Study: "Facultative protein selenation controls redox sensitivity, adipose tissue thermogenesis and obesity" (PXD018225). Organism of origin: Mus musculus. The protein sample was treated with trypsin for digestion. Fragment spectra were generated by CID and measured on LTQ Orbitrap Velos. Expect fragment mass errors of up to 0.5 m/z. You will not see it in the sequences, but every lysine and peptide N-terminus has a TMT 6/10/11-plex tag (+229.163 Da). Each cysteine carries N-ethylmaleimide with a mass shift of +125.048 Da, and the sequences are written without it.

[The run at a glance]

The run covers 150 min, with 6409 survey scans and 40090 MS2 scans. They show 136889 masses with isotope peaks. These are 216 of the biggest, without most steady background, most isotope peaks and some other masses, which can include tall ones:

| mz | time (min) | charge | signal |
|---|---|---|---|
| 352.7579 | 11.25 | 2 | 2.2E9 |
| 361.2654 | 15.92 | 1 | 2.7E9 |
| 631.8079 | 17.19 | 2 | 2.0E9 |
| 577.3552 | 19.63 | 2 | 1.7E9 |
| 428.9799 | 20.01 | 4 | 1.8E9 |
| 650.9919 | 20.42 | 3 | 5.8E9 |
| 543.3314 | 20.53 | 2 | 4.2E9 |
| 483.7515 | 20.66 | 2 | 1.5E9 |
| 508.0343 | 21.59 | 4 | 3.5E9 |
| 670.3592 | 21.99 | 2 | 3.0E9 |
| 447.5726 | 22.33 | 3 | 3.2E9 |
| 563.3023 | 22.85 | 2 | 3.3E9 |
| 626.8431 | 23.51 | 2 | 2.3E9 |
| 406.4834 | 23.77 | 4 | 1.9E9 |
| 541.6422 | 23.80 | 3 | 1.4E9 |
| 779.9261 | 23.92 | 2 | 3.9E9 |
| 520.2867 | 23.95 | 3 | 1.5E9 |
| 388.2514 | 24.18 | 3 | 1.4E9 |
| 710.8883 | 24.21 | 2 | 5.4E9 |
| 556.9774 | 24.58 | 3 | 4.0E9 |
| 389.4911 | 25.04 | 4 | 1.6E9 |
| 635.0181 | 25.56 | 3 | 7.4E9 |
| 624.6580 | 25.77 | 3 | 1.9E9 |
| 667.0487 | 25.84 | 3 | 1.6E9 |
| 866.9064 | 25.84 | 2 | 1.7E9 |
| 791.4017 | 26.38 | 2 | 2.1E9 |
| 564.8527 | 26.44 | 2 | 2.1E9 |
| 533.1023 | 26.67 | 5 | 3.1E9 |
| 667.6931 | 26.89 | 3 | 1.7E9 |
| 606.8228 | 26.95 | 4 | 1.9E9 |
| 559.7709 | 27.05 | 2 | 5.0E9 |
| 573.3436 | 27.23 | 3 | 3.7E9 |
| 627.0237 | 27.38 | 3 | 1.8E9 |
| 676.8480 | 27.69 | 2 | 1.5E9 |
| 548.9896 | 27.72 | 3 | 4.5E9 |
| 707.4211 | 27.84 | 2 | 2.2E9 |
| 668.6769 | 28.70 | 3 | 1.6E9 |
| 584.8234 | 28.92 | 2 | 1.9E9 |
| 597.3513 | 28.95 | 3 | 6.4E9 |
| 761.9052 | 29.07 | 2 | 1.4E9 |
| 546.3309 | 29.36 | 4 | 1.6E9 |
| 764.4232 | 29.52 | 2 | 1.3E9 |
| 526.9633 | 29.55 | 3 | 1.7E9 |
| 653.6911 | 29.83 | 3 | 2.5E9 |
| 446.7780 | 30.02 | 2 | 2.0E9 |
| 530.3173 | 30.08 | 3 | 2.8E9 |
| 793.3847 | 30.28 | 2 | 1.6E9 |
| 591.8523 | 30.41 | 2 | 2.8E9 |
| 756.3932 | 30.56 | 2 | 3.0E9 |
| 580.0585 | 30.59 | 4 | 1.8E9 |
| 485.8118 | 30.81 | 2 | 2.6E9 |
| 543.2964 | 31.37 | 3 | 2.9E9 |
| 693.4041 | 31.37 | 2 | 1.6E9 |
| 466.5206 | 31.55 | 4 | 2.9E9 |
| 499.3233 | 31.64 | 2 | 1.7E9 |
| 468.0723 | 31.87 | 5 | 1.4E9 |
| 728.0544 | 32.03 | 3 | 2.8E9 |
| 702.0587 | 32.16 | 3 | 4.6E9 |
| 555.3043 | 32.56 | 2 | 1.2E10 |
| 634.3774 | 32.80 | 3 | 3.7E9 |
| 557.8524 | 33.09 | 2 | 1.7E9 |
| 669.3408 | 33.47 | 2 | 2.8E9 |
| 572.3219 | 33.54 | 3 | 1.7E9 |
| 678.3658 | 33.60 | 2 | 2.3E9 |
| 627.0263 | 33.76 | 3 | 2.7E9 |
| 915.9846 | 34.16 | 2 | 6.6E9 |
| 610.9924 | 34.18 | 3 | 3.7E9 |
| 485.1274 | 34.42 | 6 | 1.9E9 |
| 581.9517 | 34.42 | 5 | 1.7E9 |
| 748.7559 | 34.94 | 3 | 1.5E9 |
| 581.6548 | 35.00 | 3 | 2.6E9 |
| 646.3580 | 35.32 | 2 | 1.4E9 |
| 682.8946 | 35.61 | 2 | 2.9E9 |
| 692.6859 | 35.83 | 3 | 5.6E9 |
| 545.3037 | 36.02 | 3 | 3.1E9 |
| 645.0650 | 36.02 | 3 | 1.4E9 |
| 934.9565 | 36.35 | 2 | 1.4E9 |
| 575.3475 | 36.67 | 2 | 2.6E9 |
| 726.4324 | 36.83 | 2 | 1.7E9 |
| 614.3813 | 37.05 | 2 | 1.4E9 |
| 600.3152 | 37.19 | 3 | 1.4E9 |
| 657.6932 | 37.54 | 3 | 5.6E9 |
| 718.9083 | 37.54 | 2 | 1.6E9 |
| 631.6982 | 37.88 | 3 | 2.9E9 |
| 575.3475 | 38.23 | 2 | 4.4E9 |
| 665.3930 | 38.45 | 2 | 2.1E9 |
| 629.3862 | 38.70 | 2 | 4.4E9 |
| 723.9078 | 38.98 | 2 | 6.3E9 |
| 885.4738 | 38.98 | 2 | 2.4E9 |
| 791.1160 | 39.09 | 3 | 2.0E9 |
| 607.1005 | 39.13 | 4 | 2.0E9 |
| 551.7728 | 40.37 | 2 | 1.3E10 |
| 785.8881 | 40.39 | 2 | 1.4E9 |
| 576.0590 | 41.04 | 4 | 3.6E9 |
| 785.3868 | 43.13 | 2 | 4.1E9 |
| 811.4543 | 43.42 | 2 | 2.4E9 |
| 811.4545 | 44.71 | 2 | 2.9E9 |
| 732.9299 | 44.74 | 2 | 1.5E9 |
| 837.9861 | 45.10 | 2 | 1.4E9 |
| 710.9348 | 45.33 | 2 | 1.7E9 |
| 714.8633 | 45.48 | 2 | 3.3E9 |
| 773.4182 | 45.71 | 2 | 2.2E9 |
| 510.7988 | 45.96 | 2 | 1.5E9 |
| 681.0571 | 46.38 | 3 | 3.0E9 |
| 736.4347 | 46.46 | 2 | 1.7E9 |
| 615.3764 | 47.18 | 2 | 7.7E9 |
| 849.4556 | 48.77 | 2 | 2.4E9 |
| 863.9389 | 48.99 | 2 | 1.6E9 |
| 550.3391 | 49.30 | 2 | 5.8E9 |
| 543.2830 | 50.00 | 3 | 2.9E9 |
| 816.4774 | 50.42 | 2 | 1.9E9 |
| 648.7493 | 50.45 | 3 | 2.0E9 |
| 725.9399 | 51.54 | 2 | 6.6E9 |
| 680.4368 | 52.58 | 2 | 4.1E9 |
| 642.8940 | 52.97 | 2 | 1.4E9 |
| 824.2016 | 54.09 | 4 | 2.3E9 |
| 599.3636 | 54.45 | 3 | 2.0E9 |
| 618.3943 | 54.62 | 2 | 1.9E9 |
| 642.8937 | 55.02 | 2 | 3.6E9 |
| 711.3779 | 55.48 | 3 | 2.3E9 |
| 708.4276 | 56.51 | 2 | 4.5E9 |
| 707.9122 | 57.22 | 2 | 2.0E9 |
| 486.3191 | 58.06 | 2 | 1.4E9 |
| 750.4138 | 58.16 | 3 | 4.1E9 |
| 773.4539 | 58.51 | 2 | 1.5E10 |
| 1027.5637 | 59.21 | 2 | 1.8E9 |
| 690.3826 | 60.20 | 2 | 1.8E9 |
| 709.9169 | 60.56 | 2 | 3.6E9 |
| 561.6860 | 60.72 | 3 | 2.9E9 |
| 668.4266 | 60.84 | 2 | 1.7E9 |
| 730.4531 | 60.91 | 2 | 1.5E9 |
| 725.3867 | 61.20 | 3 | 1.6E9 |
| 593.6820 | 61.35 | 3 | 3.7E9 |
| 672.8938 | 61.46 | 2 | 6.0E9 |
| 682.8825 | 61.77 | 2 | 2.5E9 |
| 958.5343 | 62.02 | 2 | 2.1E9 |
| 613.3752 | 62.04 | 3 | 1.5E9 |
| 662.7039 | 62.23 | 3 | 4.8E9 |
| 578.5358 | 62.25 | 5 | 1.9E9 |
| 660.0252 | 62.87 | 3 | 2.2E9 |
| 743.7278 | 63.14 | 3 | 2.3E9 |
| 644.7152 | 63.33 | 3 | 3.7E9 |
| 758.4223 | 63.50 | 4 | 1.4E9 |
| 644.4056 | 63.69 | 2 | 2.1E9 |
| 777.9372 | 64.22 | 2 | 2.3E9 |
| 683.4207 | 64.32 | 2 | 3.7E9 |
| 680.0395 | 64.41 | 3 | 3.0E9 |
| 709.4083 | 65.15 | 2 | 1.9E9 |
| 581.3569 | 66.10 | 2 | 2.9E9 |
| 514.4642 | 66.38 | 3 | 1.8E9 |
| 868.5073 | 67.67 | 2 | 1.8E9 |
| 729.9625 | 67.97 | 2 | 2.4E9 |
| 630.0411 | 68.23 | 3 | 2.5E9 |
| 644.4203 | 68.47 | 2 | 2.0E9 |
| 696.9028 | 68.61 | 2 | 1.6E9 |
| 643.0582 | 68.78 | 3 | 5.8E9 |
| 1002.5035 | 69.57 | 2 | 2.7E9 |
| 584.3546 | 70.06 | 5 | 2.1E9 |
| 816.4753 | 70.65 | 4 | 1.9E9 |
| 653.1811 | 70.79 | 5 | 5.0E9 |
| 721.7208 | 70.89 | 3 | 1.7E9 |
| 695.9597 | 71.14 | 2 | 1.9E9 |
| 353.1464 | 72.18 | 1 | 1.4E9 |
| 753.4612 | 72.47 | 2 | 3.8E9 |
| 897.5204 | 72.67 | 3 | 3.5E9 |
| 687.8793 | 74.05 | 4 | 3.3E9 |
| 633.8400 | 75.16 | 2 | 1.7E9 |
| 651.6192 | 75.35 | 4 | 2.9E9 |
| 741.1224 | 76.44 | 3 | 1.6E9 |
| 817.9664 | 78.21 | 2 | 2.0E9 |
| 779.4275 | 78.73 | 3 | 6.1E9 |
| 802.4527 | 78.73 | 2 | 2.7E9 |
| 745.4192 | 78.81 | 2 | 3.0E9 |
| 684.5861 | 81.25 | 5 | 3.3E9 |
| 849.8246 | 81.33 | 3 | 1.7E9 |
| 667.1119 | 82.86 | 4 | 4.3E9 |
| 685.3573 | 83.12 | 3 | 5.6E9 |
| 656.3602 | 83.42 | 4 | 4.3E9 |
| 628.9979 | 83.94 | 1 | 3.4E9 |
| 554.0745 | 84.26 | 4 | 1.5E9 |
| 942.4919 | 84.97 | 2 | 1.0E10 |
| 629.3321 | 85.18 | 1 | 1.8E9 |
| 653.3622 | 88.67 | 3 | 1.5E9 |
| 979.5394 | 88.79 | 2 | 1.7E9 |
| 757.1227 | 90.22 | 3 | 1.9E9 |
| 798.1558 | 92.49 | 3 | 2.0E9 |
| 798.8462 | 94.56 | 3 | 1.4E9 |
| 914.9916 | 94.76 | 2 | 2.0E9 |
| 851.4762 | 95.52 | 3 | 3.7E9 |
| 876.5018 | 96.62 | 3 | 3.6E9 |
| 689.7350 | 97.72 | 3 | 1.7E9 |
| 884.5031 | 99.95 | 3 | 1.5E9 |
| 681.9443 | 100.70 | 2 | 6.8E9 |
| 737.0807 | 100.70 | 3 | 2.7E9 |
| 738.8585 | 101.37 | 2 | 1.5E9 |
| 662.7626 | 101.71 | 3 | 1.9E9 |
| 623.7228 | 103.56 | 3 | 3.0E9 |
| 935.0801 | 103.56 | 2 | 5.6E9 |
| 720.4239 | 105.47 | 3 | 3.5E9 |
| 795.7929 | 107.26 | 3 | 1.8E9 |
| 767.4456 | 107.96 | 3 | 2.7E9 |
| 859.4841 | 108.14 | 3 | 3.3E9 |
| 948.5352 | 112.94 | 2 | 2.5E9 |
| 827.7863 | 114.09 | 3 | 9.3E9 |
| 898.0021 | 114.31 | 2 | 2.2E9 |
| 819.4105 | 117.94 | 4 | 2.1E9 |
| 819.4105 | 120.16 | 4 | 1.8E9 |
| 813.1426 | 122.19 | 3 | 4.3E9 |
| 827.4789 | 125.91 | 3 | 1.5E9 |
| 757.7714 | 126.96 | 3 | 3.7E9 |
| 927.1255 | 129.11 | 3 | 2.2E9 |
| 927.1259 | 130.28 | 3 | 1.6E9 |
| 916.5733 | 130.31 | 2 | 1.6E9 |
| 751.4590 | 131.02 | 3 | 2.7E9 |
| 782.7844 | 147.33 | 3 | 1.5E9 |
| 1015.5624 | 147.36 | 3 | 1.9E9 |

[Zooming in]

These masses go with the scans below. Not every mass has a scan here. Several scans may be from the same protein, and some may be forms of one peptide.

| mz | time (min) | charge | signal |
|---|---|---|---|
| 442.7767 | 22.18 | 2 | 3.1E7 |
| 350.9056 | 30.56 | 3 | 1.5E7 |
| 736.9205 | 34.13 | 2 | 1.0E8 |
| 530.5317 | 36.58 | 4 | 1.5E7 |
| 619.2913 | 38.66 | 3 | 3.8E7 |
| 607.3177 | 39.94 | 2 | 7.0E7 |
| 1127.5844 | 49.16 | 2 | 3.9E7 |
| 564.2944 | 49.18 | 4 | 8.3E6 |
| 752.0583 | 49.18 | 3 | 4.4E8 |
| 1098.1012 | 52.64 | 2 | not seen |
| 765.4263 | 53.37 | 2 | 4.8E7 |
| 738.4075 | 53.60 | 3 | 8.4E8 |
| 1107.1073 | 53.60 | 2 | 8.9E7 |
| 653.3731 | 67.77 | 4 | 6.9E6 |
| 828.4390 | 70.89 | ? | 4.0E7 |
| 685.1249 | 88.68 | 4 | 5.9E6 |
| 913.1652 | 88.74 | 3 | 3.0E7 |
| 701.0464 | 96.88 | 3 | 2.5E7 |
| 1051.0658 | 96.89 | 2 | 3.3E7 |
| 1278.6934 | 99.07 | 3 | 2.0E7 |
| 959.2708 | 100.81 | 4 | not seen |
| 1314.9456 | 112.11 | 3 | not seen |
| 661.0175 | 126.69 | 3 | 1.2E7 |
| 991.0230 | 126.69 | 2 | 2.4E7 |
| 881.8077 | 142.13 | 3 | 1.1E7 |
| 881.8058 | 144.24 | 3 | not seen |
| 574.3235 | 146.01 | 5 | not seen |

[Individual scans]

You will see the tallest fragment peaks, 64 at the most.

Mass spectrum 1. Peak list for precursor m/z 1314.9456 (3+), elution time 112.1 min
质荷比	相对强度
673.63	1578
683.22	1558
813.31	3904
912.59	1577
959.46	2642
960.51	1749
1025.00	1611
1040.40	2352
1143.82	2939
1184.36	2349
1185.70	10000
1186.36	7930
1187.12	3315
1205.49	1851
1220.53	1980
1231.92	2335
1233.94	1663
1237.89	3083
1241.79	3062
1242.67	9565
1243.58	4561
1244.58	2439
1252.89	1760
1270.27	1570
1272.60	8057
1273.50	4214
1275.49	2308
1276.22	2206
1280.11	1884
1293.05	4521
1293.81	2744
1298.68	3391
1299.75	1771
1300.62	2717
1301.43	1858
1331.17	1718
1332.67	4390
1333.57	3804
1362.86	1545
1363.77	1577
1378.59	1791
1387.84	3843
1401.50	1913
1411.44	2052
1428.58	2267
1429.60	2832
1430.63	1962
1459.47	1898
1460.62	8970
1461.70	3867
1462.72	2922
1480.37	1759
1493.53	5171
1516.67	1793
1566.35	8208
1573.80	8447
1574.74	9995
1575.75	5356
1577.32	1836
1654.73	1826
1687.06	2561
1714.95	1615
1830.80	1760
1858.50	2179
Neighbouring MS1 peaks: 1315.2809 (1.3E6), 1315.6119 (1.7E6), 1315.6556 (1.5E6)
Match: FQPAGDNPYLQLPQEDEEDVQMEQVMTDSGFR 90%
Peak annotations:
813.31 → y(7)
912.59 → y(8)
959.46 → b(7)
960.51 → b(7) iso1
1040.40 → y(9)
1185.70 → y(20)^2
1241.79 → y(21)^2
1300.62 → y(11)
1301.43 → y(11) iso1
1332.67 → b(10)
1333.57 → b(10) iso1
1362.86 → y(23)^2
1378.59 → b(22)-H2O^2
1387.84 → b(22)^2
1428.58 → y(12)
1460.62 → b(11)
1461.70 → b(11) iso1
1516.67 → b(24)^2
1573.80 → b(12)
1574.74 → b(12) iso1

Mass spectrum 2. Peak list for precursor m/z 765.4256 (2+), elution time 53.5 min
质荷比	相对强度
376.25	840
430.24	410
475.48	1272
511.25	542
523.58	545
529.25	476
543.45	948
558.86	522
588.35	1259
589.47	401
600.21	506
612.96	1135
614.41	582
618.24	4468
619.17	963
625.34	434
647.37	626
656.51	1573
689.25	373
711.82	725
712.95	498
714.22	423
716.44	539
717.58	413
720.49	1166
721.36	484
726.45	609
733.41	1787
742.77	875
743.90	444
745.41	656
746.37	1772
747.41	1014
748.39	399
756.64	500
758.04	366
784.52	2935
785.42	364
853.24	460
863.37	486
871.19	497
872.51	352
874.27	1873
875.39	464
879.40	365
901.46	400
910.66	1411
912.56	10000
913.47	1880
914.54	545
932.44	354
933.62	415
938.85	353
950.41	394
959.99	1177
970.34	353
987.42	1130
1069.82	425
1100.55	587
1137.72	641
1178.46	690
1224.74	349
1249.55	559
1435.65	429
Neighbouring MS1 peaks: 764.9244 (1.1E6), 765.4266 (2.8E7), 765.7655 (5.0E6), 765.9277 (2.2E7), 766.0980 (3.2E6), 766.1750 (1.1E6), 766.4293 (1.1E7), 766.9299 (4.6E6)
Match: SLLLQGAPQSSEA 99%
Peak annotations:
430.24 → b(2)
543.45 → b(3)
600.21 → y(6)-H2O
618.24 → y(6)
619.17 → y(6) iso1
656.51 → b(4)
689.25 → y(7)
746.37 → y(8)
747.41 → y(8) iso1
784.52 → b(5)
785.42 → b(5) iso1
874.27 → y(9)
875.39 → y(9) iso1
912.56 → b(7)
913.47 → b(7) iso1
987.42 → y(10)
1100.55 → y(11)
1137.72 → b(9)
1224.74 → b(10)

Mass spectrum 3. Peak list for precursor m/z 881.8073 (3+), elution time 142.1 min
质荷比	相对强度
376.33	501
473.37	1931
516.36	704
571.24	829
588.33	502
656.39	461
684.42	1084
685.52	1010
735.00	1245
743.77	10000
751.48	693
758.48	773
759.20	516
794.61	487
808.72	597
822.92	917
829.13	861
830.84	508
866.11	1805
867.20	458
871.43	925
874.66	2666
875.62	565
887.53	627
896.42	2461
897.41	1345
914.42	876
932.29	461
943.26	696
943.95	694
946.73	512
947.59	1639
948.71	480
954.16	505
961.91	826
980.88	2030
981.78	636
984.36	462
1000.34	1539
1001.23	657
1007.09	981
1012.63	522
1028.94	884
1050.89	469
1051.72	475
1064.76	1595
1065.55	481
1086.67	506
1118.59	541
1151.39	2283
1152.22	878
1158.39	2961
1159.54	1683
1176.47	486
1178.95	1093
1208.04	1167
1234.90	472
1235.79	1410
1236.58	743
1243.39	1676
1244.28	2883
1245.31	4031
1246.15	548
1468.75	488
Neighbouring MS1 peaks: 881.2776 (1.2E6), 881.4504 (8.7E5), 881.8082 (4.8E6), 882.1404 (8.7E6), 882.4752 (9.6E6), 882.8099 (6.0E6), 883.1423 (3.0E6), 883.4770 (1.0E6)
Match: LCLPDFDKQELLECIR 99%
Peak annotations:
516.36 → y(3)
571.24 → b(2)
656.39 → a(3)
684.42 → b(3)
743.77 → y(9)^2
822.92 → b(9)^2
871.43 → y(6)
874.66 → y(11)^2
896.42 → b(5)
897.41 → b(5) iso1
980.88 → y(13)^2
1000.34 → y(7) or b(12)^2
1064.76 → b(13)^2
1151.39 → y(15)^2
1158.39 → b(7)
1159.54 → b(7) iso1
1178.95 → b(14)^2
1468.75 → y(9)-NH3

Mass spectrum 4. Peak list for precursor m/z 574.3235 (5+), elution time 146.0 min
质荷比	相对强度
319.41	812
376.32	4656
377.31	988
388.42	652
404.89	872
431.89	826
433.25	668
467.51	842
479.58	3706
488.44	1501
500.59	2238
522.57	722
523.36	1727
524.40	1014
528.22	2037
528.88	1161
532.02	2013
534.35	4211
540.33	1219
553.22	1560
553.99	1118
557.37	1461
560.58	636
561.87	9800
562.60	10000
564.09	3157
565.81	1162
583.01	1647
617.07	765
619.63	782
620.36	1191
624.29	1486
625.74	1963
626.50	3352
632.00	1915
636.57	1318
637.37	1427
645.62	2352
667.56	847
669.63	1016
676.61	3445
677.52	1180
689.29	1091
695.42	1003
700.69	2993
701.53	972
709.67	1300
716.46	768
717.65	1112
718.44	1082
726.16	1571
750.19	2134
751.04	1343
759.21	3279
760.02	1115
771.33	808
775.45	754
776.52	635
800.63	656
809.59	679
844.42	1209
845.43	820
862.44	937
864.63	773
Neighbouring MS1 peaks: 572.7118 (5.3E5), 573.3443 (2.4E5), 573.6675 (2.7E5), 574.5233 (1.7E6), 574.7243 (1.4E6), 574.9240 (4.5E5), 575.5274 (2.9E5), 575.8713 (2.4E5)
Match: LLDFGSLSNLQVTQPTVGMNFK 90%
Peak annotations:
376.32 → y(1)
377.31 → y(1) iso1
523.36 → y(2)
561.87 → y(8)^2
637.37 → y(3)
676.61 → y(10)^2
709.67 → b(11)^2
726.16 → y(11)^2
759.21 → b(12)^2
775.45 → b(5)
800.63 → b(13)-H2O^2
809.59 → b(13)^2
862.44 → b(6)
864.63 → b(14)-H2O^2

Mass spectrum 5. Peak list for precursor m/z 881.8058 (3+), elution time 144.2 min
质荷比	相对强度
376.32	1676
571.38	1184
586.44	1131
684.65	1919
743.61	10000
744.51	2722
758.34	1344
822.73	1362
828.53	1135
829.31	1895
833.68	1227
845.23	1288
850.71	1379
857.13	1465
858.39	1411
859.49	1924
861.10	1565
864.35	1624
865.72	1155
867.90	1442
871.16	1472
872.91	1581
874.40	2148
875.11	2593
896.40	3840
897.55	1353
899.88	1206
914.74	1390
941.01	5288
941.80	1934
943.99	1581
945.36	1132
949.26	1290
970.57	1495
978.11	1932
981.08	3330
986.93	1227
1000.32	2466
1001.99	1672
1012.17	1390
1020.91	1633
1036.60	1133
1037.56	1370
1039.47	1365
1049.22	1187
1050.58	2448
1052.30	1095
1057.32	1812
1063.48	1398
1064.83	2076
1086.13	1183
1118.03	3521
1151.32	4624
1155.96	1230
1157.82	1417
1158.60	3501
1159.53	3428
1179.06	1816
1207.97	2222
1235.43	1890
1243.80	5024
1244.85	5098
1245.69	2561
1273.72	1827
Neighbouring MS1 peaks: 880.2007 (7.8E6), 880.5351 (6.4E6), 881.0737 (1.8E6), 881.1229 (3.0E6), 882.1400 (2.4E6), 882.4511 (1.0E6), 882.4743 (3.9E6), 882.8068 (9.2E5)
The same precursor as scan 3, but 2 min later. The peaks in common include scan 3's b(2), b(5), b(7), b(9)^2, b(13)^2, y(9)^2, y(11)^2 and y(15)^2.
Match: LCLPDFDKQELLECIR 99%
Peak annotations:
571.38 → b(2)
743.61 → y(9)^2
758.34 → y(5)
822.73 → b(9)^2
874.40 → y(11)^2
896.40 → b(5)
897.55 → b(5) iso1
1000.32 → b(12)^2 or y(7)
1064.83 → b(13)^2
1151.32 → y(15)^2
1158.60 → b(7)
1235.43 → b(15)^2

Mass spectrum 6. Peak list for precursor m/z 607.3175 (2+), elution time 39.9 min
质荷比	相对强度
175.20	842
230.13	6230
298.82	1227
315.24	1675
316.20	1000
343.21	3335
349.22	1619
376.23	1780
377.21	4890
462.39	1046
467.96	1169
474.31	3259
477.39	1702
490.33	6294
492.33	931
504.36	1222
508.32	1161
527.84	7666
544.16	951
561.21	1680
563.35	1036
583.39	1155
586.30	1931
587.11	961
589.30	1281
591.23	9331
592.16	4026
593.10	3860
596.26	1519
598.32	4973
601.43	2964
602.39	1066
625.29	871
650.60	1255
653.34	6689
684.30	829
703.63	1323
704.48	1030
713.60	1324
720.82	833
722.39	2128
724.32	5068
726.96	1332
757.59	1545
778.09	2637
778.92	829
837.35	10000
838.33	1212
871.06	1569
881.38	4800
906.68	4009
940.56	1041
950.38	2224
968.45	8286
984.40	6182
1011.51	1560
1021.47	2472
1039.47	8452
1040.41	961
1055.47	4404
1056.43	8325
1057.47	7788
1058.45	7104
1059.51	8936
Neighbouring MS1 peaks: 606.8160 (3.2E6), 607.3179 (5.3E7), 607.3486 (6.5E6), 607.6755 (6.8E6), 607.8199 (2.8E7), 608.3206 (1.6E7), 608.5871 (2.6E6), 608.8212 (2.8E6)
Match: FLYCSAR 99%
Peak annotations:
175.20 → y(1)
349.22 → a(1)
377.21 → b(1)
462.39 → a(2)
490.33 → b(2)
544.16 → y(4)-NH3
561.21 → y(4)
598.32 → p-H2O^2
625.29 → a(3)
653.34 → b(3)
724.32 → y(5)
837.35 → y(6)
838.33 → y(6) iso1
881.38 → b(4)
950.38 → b(5)-H2O
968.45 → b(5)
1011.51 → a(6)
1021.47 → b(6)-H2O
1039.47 → b(6)
1040.41 → b(6) iso1

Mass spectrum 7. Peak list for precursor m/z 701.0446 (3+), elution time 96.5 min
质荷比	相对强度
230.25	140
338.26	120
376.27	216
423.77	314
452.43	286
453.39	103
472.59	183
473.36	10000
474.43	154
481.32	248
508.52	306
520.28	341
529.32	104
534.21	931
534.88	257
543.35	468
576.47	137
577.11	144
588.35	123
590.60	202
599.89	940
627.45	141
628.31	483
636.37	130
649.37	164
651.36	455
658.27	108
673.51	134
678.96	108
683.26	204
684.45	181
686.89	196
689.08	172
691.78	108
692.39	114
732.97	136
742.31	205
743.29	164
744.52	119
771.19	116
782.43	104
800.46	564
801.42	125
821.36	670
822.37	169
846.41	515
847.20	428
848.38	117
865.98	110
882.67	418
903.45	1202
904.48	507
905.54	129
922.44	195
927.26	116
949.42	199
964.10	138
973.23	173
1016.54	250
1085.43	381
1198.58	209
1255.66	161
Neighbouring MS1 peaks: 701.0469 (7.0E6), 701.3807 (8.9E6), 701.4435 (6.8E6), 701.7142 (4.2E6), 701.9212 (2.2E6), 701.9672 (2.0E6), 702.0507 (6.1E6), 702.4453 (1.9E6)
Match: EYGLETYLGPLQVAYR 99%
Peak annotations:
423.77 → y(7)^2
452.43 → y(8)^2
534.21 → b(7)-H2O^2
599.89 → b(8)^2
628.31 → b(9)^2
821.36 → b(5)
822.37 → b(5) iso1
846.41 → y(7)
882.67 → b(14)^2
903.45 → y(8)
1016.54 → y(9)
1085.43 → b(7)
1198.58 → b(8)

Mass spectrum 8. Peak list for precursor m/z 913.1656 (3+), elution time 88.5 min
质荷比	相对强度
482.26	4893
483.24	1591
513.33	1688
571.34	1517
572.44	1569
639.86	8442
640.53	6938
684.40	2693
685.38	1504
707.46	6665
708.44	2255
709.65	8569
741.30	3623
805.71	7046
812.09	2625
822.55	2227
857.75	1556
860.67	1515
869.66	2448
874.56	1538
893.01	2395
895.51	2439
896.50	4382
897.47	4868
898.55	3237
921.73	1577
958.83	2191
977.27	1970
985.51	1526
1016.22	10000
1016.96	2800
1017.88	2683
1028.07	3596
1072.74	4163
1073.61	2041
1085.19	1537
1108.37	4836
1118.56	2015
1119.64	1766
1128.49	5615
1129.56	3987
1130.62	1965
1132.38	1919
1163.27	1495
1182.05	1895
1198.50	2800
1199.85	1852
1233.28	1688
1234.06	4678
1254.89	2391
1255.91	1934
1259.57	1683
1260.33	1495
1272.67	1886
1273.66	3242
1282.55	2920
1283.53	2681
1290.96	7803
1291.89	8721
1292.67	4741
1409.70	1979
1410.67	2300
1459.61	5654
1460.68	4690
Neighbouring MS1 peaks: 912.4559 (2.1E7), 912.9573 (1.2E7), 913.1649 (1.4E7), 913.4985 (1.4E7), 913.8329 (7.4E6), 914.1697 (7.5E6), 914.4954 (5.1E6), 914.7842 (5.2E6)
Match: LNNLTCDESDVKDLAFK 99%
Peak annotations:
571.34 → b(3)
639.86 → y(7)^2
684.40 → b(4)
685.38 → b(4) iso1
707.46 → y(4)
708.44 → y(4) iso1
741.30 → y(9)^2
805.71 → y(10)^2
822.55 → y(5)
958.83 → b(12)^2
977.27 → y(12)^2
985.51 → a(6)
1016.22 → b(13)^2
1072.74 → b(14)^2
1108.37 → b(15)^2
1128.49 → b(7)
1129.56 → b(7) iso1
1182.05 → b(16)^2
1198.50 → y(16)^2
1459.61 → b(10)
1460.68 → b(10) iso1

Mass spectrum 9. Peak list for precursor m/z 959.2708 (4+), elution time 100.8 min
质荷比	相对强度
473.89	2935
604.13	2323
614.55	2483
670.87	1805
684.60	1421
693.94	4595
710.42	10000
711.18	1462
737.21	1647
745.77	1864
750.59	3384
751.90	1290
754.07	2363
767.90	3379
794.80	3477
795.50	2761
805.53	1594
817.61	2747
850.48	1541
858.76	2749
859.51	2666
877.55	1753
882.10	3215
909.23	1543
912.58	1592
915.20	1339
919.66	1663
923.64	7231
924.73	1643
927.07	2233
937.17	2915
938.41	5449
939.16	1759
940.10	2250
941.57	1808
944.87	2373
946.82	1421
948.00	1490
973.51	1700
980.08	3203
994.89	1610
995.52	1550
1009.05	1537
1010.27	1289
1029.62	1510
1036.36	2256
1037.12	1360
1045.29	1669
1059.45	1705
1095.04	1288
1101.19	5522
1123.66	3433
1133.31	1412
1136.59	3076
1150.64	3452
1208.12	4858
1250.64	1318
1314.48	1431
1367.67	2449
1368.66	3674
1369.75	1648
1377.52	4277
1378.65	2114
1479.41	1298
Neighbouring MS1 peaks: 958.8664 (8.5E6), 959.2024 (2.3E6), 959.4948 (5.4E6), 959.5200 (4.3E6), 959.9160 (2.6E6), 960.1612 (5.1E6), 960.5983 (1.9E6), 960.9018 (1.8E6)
Match: RDNYVPEVSALDQEIIEVDPDTKEMLK 90%
Peak annotations:
710.42 → y(8)^2
767.90 → y(9)^2
794.80 → b(12)^2
817.61 → y(10)^2
877.55 → b(5)
882.10 → y(11)^2
923.64 → b(14)^2
980.08 → b(15)^2
995.52 → y(13)^2
1059.45 → y(14)^2
1101.19 → b(17)^2
1123.66 → y(15)^2
1150.64 → b(18)^2 or y(26)^3
1208.12 → b(19)^2
1314.48 → b(21)^2
1479.41 → y(22)^2

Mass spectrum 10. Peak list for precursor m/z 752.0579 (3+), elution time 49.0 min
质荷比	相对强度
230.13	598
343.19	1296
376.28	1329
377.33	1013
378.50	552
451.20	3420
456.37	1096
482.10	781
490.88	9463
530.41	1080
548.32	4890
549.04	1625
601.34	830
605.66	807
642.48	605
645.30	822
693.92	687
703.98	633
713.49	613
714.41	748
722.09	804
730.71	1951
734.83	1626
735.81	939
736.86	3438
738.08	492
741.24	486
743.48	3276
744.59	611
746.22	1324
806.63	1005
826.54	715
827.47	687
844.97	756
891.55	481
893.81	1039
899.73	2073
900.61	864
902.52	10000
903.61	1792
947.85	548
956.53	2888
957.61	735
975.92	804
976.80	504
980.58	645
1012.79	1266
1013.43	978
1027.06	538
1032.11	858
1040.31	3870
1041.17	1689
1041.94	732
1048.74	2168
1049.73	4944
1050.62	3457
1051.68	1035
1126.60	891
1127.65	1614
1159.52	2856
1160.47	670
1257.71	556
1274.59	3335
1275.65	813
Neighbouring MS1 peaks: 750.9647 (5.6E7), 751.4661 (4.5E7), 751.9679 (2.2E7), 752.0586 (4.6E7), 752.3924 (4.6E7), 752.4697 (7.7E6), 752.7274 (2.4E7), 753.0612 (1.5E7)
Match: LLWNSNSDDGKDFER 99%
Peak annotations:
343.19 → b(1)
451.20 → y(3)
456.37 → b(2)
490.88 → y(6)^2
548.32 → y(7)^2
605.66 → y(8)^2
642.48 → b(3)
746.22 → p-H2O^3
826.54 → b(5)-NH3
844.97 → b(11)^2
899.73 → y(13)^2
902.52 → b(12)^2
956.53 → y(14)^2
975.92 → b(13)^2
980.58 → y(6)
1040.31 → b(14)^2
1159.52 → b(8)
1160.47 → b(8) iso1
1274.59 → b(9)
1275.65 → b(9) iso1

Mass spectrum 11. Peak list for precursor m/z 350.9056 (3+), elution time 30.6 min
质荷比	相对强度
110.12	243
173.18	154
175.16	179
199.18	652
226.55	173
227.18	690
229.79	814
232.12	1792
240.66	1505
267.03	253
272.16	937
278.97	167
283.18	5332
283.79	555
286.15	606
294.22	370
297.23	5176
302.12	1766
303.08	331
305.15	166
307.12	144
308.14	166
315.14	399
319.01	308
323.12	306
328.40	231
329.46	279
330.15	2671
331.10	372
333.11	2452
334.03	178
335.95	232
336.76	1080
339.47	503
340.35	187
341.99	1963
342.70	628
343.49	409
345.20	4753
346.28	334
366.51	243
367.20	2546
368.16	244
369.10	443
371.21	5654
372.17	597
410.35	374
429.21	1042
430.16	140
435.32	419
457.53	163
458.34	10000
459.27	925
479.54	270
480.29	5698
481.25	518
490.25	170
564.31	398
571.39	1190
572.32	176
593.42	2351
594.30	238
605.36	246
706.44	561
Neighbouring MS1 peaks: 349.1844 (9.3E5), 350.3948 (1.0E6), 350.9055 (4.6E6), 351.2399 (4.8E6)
Match: HLLLLGR 99%
Peak annotations:
110.12 → immonium H
229.79 → y(4)^2
232.12 → y(2)
240.66 → b(2)^2
286.15 → y(5)^2
297.23 → b(3)^2
342.70 → y(6)^2
345.20 → y(3)
367.20 → b(1)
368.16 → b(1) iso1
410.35 → b(5)^2
458.34 → y(4)
459.27 → y(4) iso1
480.29 → b(2)
481.25 → b(2) iso1
571.39 → y(5)
572.32 → y(5) iso1
593.42 → b(3)
594.30 → b(3) iso1
706.44 → b(4)

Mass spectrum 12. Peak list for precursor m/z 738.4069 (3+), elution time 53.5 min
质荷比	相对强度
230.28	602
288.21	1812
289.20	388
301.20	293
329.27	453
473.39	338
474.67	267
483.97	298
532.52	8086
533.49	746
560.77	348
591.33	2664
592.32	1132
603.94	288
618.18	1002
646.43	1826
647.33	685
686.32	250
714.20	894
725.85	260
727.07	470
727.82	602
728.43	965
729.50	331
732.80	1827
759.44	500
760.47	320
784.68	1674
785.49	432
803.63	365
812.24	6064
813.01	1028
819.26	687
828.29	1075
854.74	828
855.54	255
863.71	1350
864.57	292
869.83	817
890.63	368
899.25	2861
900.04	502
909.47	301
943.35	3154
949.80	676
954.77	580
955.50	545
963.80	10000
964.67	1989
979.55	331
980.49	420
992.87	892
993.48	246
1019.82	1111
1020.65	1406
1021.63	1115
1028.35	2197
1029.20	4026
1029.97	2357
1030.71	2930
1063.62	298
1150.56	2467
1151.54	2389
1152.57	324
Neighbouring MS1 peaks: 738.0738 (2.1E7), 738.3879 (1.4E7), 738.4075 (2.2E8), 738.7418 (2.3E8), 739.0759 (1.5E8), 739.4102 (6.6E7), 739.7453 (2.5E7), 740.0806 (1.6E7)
Match: VFDKDGNGYISAAELR 99%
Peak annotations:
288.21 → y(2)
301.20 → a(1)
329.27 → b(1)
532.52 → b(5)^2
591.33 → b(3)
592.32 → b(3) iso1
618.18 → b(7)^2
646.43 → y(6) or b(8)^2
727.82 → b(9)^2
732.80 → p-H2O^3
759.44 → y(7)
760.47 → y(7) iso1
784.68 → b(10)^2
812.24 → y(13)^2
828.29 → b(11)^2
854.74 → b(12)-H2O^2
863.71 → b(12)^2
869.83 → y(14)^2
899.25 → b(13)^2
943.35 → y(15)^2
963.80 → b(14)^2
979.55 → y(9)
1063.62 → b(5)
1150.56 → y(11)

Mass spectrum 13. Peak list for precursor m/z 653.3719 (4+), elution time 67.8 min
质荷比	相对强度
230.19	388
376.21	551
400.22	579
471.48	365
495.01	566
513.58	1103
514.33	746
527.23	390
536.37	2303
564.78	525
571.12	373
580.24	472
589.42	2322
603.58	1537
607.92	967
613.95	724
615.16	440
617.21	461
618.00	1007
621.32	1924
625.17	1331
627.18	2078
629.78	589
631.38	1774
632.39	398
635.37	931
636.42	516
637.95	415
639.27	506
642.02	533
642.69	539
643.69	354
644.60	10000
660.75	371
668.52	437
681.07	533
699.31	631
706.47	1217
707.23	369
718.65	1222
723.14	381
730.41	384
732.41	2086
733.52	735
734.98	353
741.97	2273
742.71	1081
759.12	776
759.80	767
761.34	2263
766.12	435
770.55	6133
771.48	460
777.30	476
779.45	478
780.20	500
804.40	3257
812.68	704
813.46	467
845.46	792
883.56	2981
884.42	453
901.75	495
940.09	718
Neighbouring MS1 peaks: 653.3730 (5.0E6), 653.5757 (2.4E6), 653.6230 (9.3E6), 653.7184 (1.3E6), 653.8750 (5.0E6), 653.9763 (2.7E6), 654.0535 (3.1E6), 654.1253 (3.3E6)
Match: HIQLLVHGVGQAGPEITDELVR 99%
Peak annotations:
589.42 → b(15)^3
627.18 → b(16)^3
631.38 → y(5)
632.39 → y(5) iso1
706.47 → b(11)^2
732.41 → y(6)
733.52 → y(6) iso1
741.97 → b(12)^2
770.55 → b(13)^2
845.46 → y(7)
883.56 → b(15)^2
940.09 → b(16)^2

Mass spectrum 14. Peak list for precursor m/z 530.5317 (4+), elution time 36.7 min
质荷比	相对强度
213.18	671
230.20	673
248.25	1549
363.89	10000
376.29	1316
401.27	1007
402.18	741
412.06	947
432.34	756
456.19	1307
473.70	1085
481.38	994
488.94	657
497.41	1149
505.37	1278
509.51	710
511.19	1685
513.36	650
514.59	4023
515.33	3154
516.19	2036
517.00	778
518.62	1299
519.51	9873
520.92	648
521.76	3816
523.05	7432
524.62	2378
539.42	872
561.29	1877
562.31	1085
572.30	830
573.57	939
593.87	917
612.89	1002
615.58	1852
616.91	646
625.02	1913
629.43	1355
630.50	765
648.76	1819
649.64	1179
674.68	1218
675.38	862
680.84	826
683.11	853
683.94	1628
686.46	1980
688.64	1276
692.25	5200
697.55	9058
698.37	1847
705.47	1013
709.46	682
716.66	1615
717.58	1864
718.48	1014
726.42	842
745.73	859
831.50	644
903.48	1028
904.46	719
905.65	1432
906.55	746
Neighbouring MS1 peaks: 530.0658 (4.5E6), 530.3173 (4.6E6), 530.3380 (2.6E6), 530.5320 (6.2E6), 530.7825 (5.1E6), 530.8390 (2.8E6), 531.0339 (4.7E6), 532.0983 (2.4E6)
Match: CLYSNHSPHPDILIR 99%
Peak annotations:
363.89 → y(6)^2
401.27 → y(3)
432.34 → y(7)^2
514.59 → y(4)
524.62 → y(9)^2
629.43 → y(5)
697.55 → b(9)^2
709.46 → y(6)-NH3
726.42 → y(6)
745.73 → b(10)^2
831.50 → y(14)^2

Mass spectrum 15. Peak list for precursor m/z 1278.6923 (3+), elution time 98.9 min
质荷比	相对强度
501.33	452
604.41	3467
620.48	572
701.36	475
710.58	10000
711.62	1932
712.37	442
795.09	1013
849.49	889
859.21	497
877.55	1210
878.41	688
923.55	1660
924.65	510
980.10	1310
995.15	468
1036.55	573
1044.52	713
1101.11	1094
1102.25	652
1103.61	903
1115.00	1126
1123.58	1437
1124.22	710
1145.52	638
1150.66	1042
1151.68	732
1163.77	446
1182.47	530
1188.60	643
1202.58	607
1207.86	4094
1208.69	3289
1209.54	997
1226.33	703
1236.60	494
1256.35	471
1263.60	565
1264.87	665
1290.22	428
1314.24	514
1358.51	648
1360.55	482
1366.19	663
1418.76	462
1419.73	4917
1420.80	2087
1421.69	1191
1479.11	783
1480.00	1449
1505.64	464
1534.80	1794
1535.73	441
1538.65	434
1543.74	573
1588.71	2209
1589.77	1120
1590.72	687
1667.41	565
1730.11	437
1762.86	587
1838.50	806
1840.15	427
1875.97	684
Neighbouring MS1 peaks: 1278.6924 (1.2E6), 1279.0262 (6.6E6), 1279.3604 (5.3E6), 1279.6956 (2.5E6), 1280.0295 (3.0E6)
The same neutral mass as scan 9, at another charge, but 2 min earlier. The peaks in common include scan 9's b(12)^2, b(14)^2, b(15)^2, b(17)^2, b(21)^2, y(8)^2, y(13)^2 and y(15)^2.
Match: RDNYVPEVSALDQEIIEVDPDTKEMLK 99%
Peak annotations:
501.33 → b(2)
604.41 → y(6)^2
620.48 → y(3)
710.58 → y(8)^2
795.09 → b(12)^2
849.49 → a(5) or y(18)^3
877.55 → b(5)
878.41 → b(5) iso1
923.55 → b(14)^2
980.10 → b(15)^2
995.15 → y(13)^2
1036.55 → b(16)^2
1101.11 → b(17)^2
1103.61 → b(7)
1115.00 → y(15)-H2O^2 or y(15)-NH3^2
1123.58 → y(15)^2
1150.66 → b(18)^2 or y(26)^3
1202.58 → b(8)
1207.86 → y(6)
1208.69 → y(6) iso1
1314.24 → b(21)^2
1360.55 → b(10)
1366.19 → y(20)^2
1419.73 → y(8)
1420.80 → y(8) iso1
1534.80 → y(9)
1535.73 → y(9) iso1
1588.71 → b(12)
1589.77 → b(12) iso1
1667.41 → y(25)^2
1730.11 → b(26)^2
1762.86 → y(11)
1875.97 → y(12)

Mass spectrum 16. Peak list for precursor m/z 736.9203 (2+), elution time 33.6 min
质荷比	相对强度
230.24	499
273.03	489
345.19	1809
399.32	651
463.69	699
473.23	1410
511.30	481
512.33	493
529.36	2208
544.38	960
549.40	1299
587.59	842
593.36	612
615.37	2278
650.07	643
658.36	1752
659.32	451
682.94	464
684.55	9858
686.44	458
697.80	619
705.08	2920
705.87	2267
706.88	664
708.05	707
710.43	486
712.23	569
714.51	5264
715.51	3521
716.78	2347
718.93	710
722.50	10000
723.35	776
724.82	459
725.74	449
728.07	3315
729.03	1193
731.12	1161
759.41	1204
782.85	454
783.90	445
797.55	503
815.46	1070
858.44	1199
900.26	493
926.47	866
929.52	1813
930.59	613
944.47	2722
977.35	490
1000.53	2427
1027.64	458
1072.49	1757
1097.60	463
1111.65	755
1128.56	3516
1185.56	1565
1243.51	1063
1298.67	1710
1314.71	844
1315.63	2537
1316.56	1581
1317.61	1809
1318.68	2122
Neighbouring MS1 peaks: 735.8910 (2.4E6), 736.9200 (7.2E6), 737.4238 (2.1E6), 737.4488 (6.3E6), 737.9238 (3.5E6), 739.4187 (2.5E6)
Match: DQAAVTEQLLR 99%
Peak annotations:
345.19 → b(1)
473.23 → b(2)
511.30 → y(4)-H2O
512.33 → y(4)-NH3
529.36 → y(4)
544.38 → b(3)
615.37 → b(4)
658.36 → y(5)
659.32 → y(5) iso1
686.44 → a(5)
714.51 → b(5)
728.07 → p-H2O^2
759.41 → y(6)
797.55 → b(6)-H2O
815.46 → b(6)
858.44 → y(7)
926.47 → b(7)-H2O
929.52 → y(8)
930.59 → y(8) iso1
944.47 → b(7)
1000.53 → y(9)
1072.49 → b(8)
1111.65 → y(10)-NH3
1128.56 → y(10)
1185.56 → b(9)
1298.67 → b(10)

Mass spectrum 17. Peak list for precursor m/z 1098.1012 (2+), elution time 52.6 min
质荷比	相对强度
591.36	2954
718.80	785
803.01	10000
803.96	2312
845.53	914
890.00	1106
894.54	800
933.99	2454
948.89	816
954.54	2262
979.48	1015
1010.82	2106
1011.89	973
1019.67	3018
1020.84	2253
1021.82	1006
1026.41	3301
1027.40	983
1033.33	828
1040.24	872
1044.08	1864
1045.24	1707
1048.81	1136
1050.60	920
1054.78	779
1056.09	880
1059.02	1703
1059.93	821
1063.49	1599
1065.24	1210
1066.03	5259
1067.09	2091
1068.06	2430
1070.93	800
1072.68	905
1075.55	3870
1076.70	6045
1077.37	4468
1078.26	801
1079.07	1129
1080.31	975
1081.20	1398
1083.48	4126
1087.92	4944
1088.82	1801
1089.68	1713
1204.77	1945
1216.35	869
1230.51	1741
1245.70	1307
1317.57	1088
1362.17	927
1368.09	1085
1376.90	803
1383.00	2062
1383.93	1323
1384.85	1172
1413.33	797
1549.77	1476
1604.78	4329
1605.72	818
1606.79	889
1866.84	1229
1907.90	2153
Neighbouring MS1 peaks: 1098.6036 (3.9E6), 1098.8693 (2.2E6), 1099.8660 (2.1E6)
Compared with scan 12, the neutral mass is about 18.01 Da lighter. The peaks in common include scan 12's b(3) and y(9). Moved by the same mass, divided by the ion's charge: scan 12's b(9)^2 to 718.80, b(13)^2 to 890.00, b(14)^2 to 954.54, y(13)^2 to 803.01, y(15)^2 to 933.99.
Match: VFDKD[Dehydrated]GNGYISAAELR 80%; or something unlisted 20%
Peak annotations:
591.36 → b(3)
718.80 → b(9)^2
803.01 → y(13)^2
890.00 → b(13)^2
933.99 → y(15)^2
954.54 → b(14)^2
979.48 → y(9)
1230.51 → y(12)-NH3
1549.77 → b(10)
1604.78 → y(13)
1605.72 → y(13) iso1
1866.84 → y(15)
1907.90 → b(14)

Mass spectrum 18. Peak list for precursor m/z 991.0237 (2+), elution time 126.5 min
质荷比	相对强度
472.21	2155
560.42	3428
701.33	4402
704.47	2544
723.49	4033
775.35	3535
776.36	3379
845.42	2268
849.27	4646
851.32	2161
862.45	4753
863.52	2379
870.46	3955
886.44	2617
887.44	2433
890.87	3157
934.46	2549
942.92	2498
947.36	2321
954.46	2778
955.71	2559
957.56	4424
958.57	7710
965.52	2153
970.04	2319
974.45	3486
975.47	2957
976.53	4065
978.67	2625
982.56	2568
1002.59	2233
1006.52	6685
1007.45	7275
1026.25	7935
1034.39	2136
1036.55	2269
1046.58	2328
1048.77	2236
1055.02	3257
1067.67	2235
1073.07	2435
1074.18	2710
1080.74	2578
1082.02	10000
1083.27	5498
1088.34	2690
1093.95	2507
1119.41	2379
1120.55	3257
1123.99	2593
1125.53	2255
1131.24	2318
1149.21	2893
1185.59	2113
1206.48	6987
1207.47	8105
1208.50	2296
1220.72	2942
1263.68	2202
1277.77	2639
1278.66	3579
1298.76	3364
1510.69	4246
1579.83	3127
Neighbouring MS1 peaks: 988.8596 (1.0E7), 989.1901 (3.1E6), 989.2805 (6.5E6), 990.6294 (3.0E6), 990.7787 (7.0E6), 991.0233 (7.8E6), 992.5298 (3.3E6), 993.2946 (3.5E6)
Match: ELTMASLPFPFDVER 90%
Peak annotations:
472.21 → b(2)
560.42 → y(9)^2
704.47 → b(4)
775.35 → b(5)
862.45 → b(6)
863.52 → b(6) iso1
957.56 → b(7)-H2O
1006.52 → y(8)
1119.41 → y(9)
1206.48 → y(10)
1277.77 → y(11)
1298.76 → b(10)-H2O

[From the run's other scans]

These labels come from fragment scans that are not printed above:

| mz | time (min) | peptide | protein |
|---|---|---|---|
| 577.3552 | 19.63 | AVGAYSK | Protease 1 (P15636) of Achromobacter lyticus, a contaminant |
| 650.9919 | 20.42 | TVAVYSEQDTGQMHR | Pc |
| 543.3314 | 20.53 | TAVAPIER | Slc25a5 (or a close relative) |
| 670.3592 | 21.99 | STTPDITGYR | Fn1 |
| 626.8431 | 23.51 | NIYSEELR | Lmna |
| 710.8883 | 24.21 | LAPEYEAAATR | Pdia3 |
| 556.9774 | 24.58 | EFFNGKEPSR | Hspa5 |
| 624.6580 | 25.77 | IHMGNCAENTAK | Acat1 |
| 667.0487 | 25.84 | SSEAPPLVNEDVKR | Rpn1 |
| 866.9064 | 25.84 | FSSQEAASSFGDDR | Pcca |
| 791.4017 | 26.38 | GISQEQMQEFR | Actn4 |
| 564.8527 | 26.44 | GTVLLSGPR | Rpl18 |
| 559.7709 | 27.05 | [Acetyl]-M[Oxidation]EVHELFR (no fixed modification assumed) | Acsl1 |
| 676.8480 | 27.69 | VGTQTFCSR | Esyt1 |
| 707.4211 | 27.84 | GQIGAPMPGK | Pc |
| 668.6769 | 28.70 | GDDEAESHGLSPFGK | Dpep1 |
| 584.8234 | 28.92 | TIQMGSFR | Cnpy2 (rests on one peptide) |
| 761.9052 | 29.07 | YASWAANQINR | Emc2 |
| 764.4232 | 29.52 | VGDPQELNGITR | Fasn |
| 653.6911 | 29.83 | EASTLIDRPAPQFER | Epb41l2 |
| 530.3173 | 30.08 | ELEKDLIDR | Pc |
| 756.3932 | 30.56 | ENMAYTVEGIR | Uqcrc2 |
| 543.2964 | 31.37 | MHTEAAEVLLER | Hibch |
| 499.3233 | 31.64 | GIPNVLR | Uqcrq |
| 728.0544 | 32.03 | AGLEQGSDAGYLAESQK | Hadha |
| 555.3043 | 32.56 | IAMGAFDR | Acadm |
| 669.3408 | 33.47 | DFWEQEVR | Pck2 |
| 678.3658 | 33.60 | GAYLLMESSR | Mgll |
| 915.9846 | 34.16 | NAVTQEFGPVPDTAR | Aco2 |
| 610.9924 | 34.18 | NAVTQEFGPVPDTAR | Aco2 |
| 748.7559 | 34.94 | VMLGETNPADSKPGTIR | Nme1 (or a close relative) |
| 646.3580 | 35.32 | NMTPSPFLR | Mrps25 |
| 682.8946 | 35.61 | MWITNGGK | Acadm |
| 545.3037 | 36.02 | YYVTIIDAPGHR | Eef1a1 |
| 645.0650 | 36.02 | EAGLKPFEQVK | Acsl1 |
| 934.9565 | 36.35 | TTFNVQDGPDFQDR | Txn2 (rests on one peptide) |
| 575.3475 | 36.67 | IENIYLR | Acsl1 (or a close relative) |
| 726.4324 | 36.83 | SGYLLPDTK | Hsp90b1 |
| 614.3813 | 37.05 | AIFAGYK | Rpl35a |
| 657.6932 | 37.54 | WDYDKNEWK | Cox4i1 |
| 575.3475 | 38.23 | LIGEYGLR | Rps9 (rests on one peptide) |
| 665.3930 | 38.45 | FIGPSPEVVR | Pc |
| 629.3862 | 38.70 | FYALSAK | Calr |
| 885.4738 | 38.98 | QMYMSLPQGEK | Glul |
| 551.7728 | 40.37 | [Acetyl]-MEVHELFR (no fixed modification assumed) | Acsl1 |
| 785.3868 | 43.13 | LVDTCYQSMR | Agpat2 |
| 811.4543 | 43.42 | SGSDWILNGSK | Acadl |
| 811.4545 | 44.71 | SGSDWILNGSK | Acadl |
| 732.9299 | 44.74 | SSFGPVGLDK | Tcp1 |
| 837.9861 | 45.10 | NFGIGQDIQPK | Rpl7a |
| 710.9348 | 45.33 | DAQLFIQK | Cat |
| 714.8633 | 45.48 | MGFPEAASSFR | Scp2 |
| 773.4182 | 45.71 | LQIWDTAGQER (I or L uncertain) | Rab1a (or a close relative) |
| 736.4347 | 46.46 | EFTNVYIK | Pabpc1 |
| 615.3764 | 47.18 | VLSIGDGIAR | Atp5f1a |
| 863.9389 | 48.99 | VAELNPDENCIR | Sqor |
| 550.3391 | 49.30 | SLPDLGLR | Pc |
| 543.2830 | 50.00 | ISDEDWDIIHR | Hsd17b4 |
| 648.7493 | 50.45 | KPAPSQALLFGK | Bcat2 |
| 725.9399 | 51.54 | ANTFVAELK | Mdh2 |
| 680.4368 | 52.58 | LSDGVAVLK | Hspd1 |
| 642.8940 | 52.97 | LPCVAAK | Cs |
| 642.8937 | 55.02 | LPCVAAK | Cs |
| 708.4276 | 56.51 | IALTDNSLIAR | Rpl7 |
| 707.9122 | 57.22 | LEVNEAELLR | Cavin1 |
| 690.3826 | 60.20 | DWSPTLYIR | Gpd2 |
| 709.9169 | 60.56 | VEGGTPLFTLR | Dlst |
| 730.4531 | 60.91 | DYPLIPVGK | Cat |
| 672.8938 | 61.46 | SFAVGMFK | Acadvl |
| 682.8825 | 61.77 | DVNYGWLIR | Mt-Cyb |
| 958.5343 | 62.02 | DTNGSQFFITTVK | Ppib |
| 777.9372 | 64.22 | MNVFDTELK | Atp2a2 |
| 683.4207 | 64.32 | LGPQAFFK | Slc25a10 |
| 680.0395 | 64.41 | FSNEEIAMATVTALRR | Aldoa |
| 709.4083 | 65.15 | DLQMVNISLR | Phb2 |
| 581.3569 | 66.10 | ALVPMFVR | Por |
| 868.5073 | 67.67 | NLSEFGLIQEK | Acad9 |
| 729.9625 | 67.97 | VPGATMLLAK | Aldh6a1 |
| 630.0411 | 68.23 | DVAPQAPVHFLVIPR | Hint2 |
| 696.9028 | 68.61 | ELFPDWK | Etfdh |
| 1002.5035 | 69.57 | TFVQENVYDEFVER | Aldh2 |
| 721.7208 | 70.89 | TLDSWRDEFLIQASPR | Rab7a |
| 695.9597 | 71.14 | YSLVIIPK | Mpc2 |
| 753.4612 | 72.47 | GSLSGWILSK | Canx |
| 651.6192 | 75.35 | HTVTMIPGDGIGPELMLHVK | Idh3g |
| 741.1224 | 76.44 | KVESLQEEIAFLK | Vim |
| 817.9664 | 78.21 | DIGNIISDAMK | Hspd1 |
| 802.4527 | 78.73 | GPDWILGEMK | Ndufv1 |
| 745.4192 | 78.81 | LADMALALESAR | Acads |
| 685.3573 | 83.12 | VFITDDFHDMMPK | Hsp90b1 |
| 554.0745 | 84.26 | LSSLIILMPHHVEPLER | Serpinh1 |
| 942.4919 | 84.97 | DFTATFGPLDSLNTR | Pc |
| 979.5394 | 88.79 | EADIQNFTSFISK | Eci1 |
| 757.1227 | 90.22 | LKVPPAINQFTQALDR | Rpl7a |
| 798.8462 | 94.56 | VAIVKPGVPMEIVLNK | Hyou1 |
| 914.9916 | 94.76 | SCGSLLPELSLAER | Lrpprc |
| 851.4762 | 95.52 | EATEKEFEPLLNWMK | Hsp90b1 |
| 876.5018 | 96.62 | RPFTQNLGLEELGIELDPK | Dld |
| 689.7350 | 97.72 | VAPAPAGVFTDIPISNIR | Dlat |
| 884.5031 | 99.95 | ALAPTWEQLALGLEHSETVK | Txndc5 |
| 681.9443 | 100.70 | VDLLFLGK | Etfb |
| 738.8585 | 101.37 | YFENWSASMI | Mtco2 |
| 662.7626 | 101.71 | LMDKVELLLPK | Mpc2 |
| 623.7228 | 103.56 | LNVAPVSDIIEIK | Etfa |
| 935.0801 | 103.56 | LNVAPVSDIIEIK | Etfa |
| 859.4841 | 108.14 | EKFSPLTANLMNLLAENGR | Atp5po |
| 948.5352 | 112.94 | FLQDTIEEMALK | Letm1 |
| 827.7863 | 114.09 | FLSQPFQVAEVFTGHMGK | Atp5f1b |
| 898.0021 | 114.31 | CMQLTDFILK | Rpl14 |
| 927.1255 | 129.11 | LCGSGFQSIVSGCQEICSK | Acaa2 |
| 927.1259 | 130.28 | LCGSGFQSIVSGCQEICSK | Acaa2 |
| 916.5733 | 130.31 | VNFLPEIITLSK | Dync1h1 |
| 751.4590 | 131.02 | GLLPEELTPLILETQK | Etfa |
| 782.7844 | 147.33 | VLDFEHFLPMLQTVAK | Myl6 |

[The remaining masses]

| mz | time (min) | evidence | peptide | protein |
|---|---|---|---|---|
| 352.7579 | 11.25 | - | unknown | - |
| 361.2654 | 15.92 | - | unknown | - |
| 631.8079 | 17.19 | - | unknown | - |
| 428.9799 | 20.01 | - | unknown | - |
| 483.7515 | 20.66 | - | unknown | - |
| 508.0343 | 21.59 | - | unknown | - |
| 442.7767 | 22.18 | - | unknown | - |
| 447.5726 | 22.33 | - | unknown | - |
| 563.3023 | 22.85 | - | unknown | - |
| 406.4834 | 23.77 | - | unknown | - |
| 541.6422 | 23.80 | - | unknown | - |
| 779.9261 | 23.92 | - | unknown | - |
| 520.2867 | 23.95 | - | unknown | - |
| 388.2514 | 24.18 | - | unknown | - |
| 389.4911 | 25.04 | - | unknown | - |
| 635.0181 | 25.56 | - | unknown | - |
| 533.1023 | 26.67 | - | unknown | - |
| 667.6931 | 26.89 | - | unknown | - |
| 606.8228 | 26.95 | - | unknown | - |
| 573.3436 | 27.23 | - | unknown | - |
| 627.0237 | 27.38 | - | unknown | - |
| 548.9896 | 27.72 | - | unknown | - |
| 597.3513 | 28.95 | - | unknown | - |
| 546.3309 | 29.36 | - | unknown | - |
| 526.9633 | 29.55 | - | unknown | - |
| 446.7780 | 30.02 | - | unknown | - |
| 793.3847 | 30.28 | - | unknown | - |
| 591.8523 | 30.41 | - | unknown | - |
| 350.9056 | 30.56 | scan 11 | HLLLLGR | Szt2 |
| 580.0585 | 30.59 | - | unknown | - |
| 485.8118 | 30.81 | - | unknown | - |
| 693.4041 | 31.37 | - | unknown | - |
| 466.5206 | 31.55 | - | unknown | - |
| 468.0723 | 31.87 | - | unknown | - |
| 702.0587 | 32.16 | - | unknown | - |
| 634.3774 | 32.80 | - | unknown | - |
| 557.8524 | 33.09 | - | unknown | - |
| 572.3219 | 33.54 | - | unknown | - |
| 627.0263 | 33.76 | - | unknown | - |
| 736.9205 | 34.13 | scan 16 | DQAAVTEQLLR | Dhdds |
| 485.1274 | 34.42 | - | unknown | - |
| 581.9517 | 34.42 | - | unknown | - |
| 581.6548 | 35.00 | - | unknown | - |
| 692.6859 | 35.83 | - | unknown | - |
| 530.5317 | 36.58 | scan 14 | CLYSNHSPHPDILIR | Dhdds |
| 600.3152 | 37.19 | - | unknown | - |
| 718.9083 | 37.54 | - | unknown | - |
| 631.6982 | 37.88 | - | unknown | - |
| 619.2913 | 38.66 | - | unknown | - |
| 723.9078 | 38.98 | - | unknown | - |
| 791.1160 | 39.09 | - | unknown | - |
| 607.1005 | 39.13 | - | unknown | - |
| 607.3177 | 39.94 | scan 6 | FLYCSAR | Lpin1 (or a close relative) |
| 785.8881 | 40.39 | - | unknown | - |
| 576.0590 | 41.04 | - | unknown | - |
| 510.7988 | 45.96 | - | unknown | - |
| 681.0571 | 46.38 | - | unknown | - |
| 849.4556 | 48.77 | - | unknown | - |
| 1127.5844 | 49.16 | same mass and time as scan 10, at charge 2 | LLWNSNSDDGKDFER | Gfm2 |
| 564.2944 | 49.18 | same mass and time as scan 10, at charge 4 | LLWNSNSDDGKDFER | Gfm2 |
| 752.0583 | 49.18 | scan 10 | LLWNSNSDDGKDFER | Gfm2 |
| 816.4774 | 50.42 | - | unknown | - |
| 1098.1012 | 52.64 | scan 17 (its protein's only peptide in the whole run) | VFDKD[Dehydrated]GNGYISAAELR (uncertain) | Calm1, if the peptide is right (rests on one peptide) |
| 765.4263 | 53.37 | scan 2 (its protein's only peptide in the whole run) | SLLLQGAPQSSEA | Rgs19 (rests on one peptide) |
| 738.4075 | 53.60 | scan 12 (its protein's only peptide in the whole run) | VFDKDGNGYISAAELR | Calm1 (rests on one peptide) |
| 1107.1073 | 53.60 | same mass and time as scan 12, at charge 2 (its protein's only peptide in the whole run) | VFDKDGNGYISAAELR | Calm1 (rests on one peptide) |
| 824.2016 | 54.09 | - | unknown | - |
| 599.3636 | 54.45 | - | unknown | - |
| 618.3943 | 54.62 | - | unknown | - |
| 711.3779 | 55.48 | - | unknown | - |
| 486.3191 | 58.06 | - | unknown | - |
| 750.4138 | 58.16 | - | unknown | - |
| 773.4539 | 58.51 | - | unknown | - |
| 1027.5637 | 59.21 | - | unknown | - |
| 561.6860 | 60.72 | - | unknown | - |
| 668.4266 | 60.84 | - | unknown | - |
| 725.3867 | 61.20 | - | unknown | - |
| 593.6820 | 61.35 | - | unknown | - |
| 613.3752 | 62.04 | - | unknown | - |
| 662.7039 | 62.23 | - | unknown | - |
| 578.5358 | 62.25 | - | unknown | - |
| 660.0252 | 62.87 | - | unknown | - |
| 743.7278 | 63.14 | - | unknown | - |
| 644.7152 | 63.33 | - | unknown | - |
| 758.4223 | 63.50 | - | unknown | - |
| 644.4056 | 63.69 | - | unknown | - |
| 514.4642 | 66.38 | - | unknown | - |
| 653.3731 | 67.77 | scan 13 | HIQLLVHGVGQAGPEITDELVR | Szt2 |
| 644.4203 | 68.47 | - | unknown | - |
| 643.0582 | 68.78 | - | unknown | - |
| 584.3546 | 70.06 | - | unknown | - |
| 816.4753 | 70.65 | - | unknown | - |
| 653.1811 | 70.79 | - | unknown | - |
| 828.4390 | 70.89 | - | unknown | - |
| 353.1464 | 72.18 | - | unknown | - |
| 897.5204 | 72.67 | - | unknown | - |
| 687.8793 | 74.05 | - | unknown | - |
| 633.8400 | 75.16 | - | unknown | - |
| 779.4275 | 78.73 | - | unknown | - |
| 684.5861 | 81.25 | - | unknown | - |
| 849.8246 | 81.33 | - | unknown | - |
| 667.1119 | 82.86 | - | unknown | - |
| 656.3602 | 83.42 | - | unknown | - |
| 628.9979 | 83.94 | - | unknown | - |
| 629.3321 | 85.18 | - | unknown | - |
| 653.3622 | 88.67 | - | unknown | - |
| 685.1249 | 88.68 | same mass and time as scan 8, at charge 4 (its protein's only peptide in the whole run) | LNNLTCDESDVKDLAFK | Elp4 (rests on one peptide) |
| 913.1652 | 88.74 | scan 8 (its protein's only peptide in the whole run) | LNNLTCDESDVKDLAFK | Elp4 (rests on one peptide) |
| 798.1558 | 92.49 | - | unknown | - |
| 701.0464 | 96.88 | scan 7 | EYGLETYLGPLQVAYR | Gfm2 |
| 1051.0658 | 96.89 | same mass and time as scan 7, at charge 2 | EYGLETYLGPLQVAYR | Gfm2 |
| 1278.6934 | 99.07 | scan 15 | RDNYVPEVSALDQEIIEVDPDTKEMLK | Rps17 |
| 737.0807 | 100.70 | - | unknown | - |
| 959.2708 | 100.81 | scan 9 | RDNYVPEVSALDQEIIEVDPDTKEMLK | Rps17 |
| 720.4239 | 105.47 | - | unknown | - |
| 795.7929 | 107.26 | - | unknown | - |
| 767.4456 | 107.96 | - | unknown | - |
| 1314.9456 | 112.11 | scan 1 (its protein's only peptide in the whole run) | FQPAGDNPYLQLPQEDEEDVQMEQVMTDSGFR | Gpr108 (rests on one peptide) |
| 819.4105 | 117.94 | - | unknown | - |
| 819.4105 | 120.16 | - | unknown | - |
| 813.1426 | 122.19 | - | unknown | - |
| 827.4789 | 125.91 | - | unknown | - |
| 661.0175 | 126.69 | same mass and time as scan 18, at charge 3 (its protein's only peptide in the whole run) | ELTMASLPFPFDVER | Xrn2 (rests on one peptide) |
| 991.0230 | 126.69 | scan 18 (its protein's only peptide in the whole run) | ELTMASLPFPFDVER | Xrn2 (rests on one peptide) |
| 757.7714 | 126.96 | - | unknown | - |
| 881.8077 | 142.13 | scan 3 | LCLPDFDKQELLECIR | Bcat2 |
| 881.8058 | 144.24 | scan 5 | LCLPDFDKQELLECIR | Bcat2 |
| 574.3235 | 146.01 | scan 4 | LLDFGSLSNLQVTQPTVGMNFK | Rps17 |
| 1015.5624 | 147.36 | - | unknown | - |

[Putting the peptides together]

- Scans 4, 9 and 15: 2 peptides of Small ribosomal subunit protein eS17 (Rps17, P63276). These scans cover residues 81-129 of its 135 residues.
- Scans 7 and 10: 2 peptides of Ribosome-releasing factor 2, mitochondrial (Gfm2, Q8R2Q4). These scans cover residues 244-258 and 549-564 of its 779 residues.
- Scans 11 and 13: 2 peptides of KICSTOR complex protein SZT2 (Szt2, A2A9C3). These scans cover residues 2157-2178 and 2606-2612 of its 3431 residues.
- Scans 14 and 16: 2 peptides of Dehydrodolichyl diphosphate synthase complex subunit Dhdds (Dhdds, Q99KU1). These scans cover residues 191-205 and 273-283 of its 333 residues.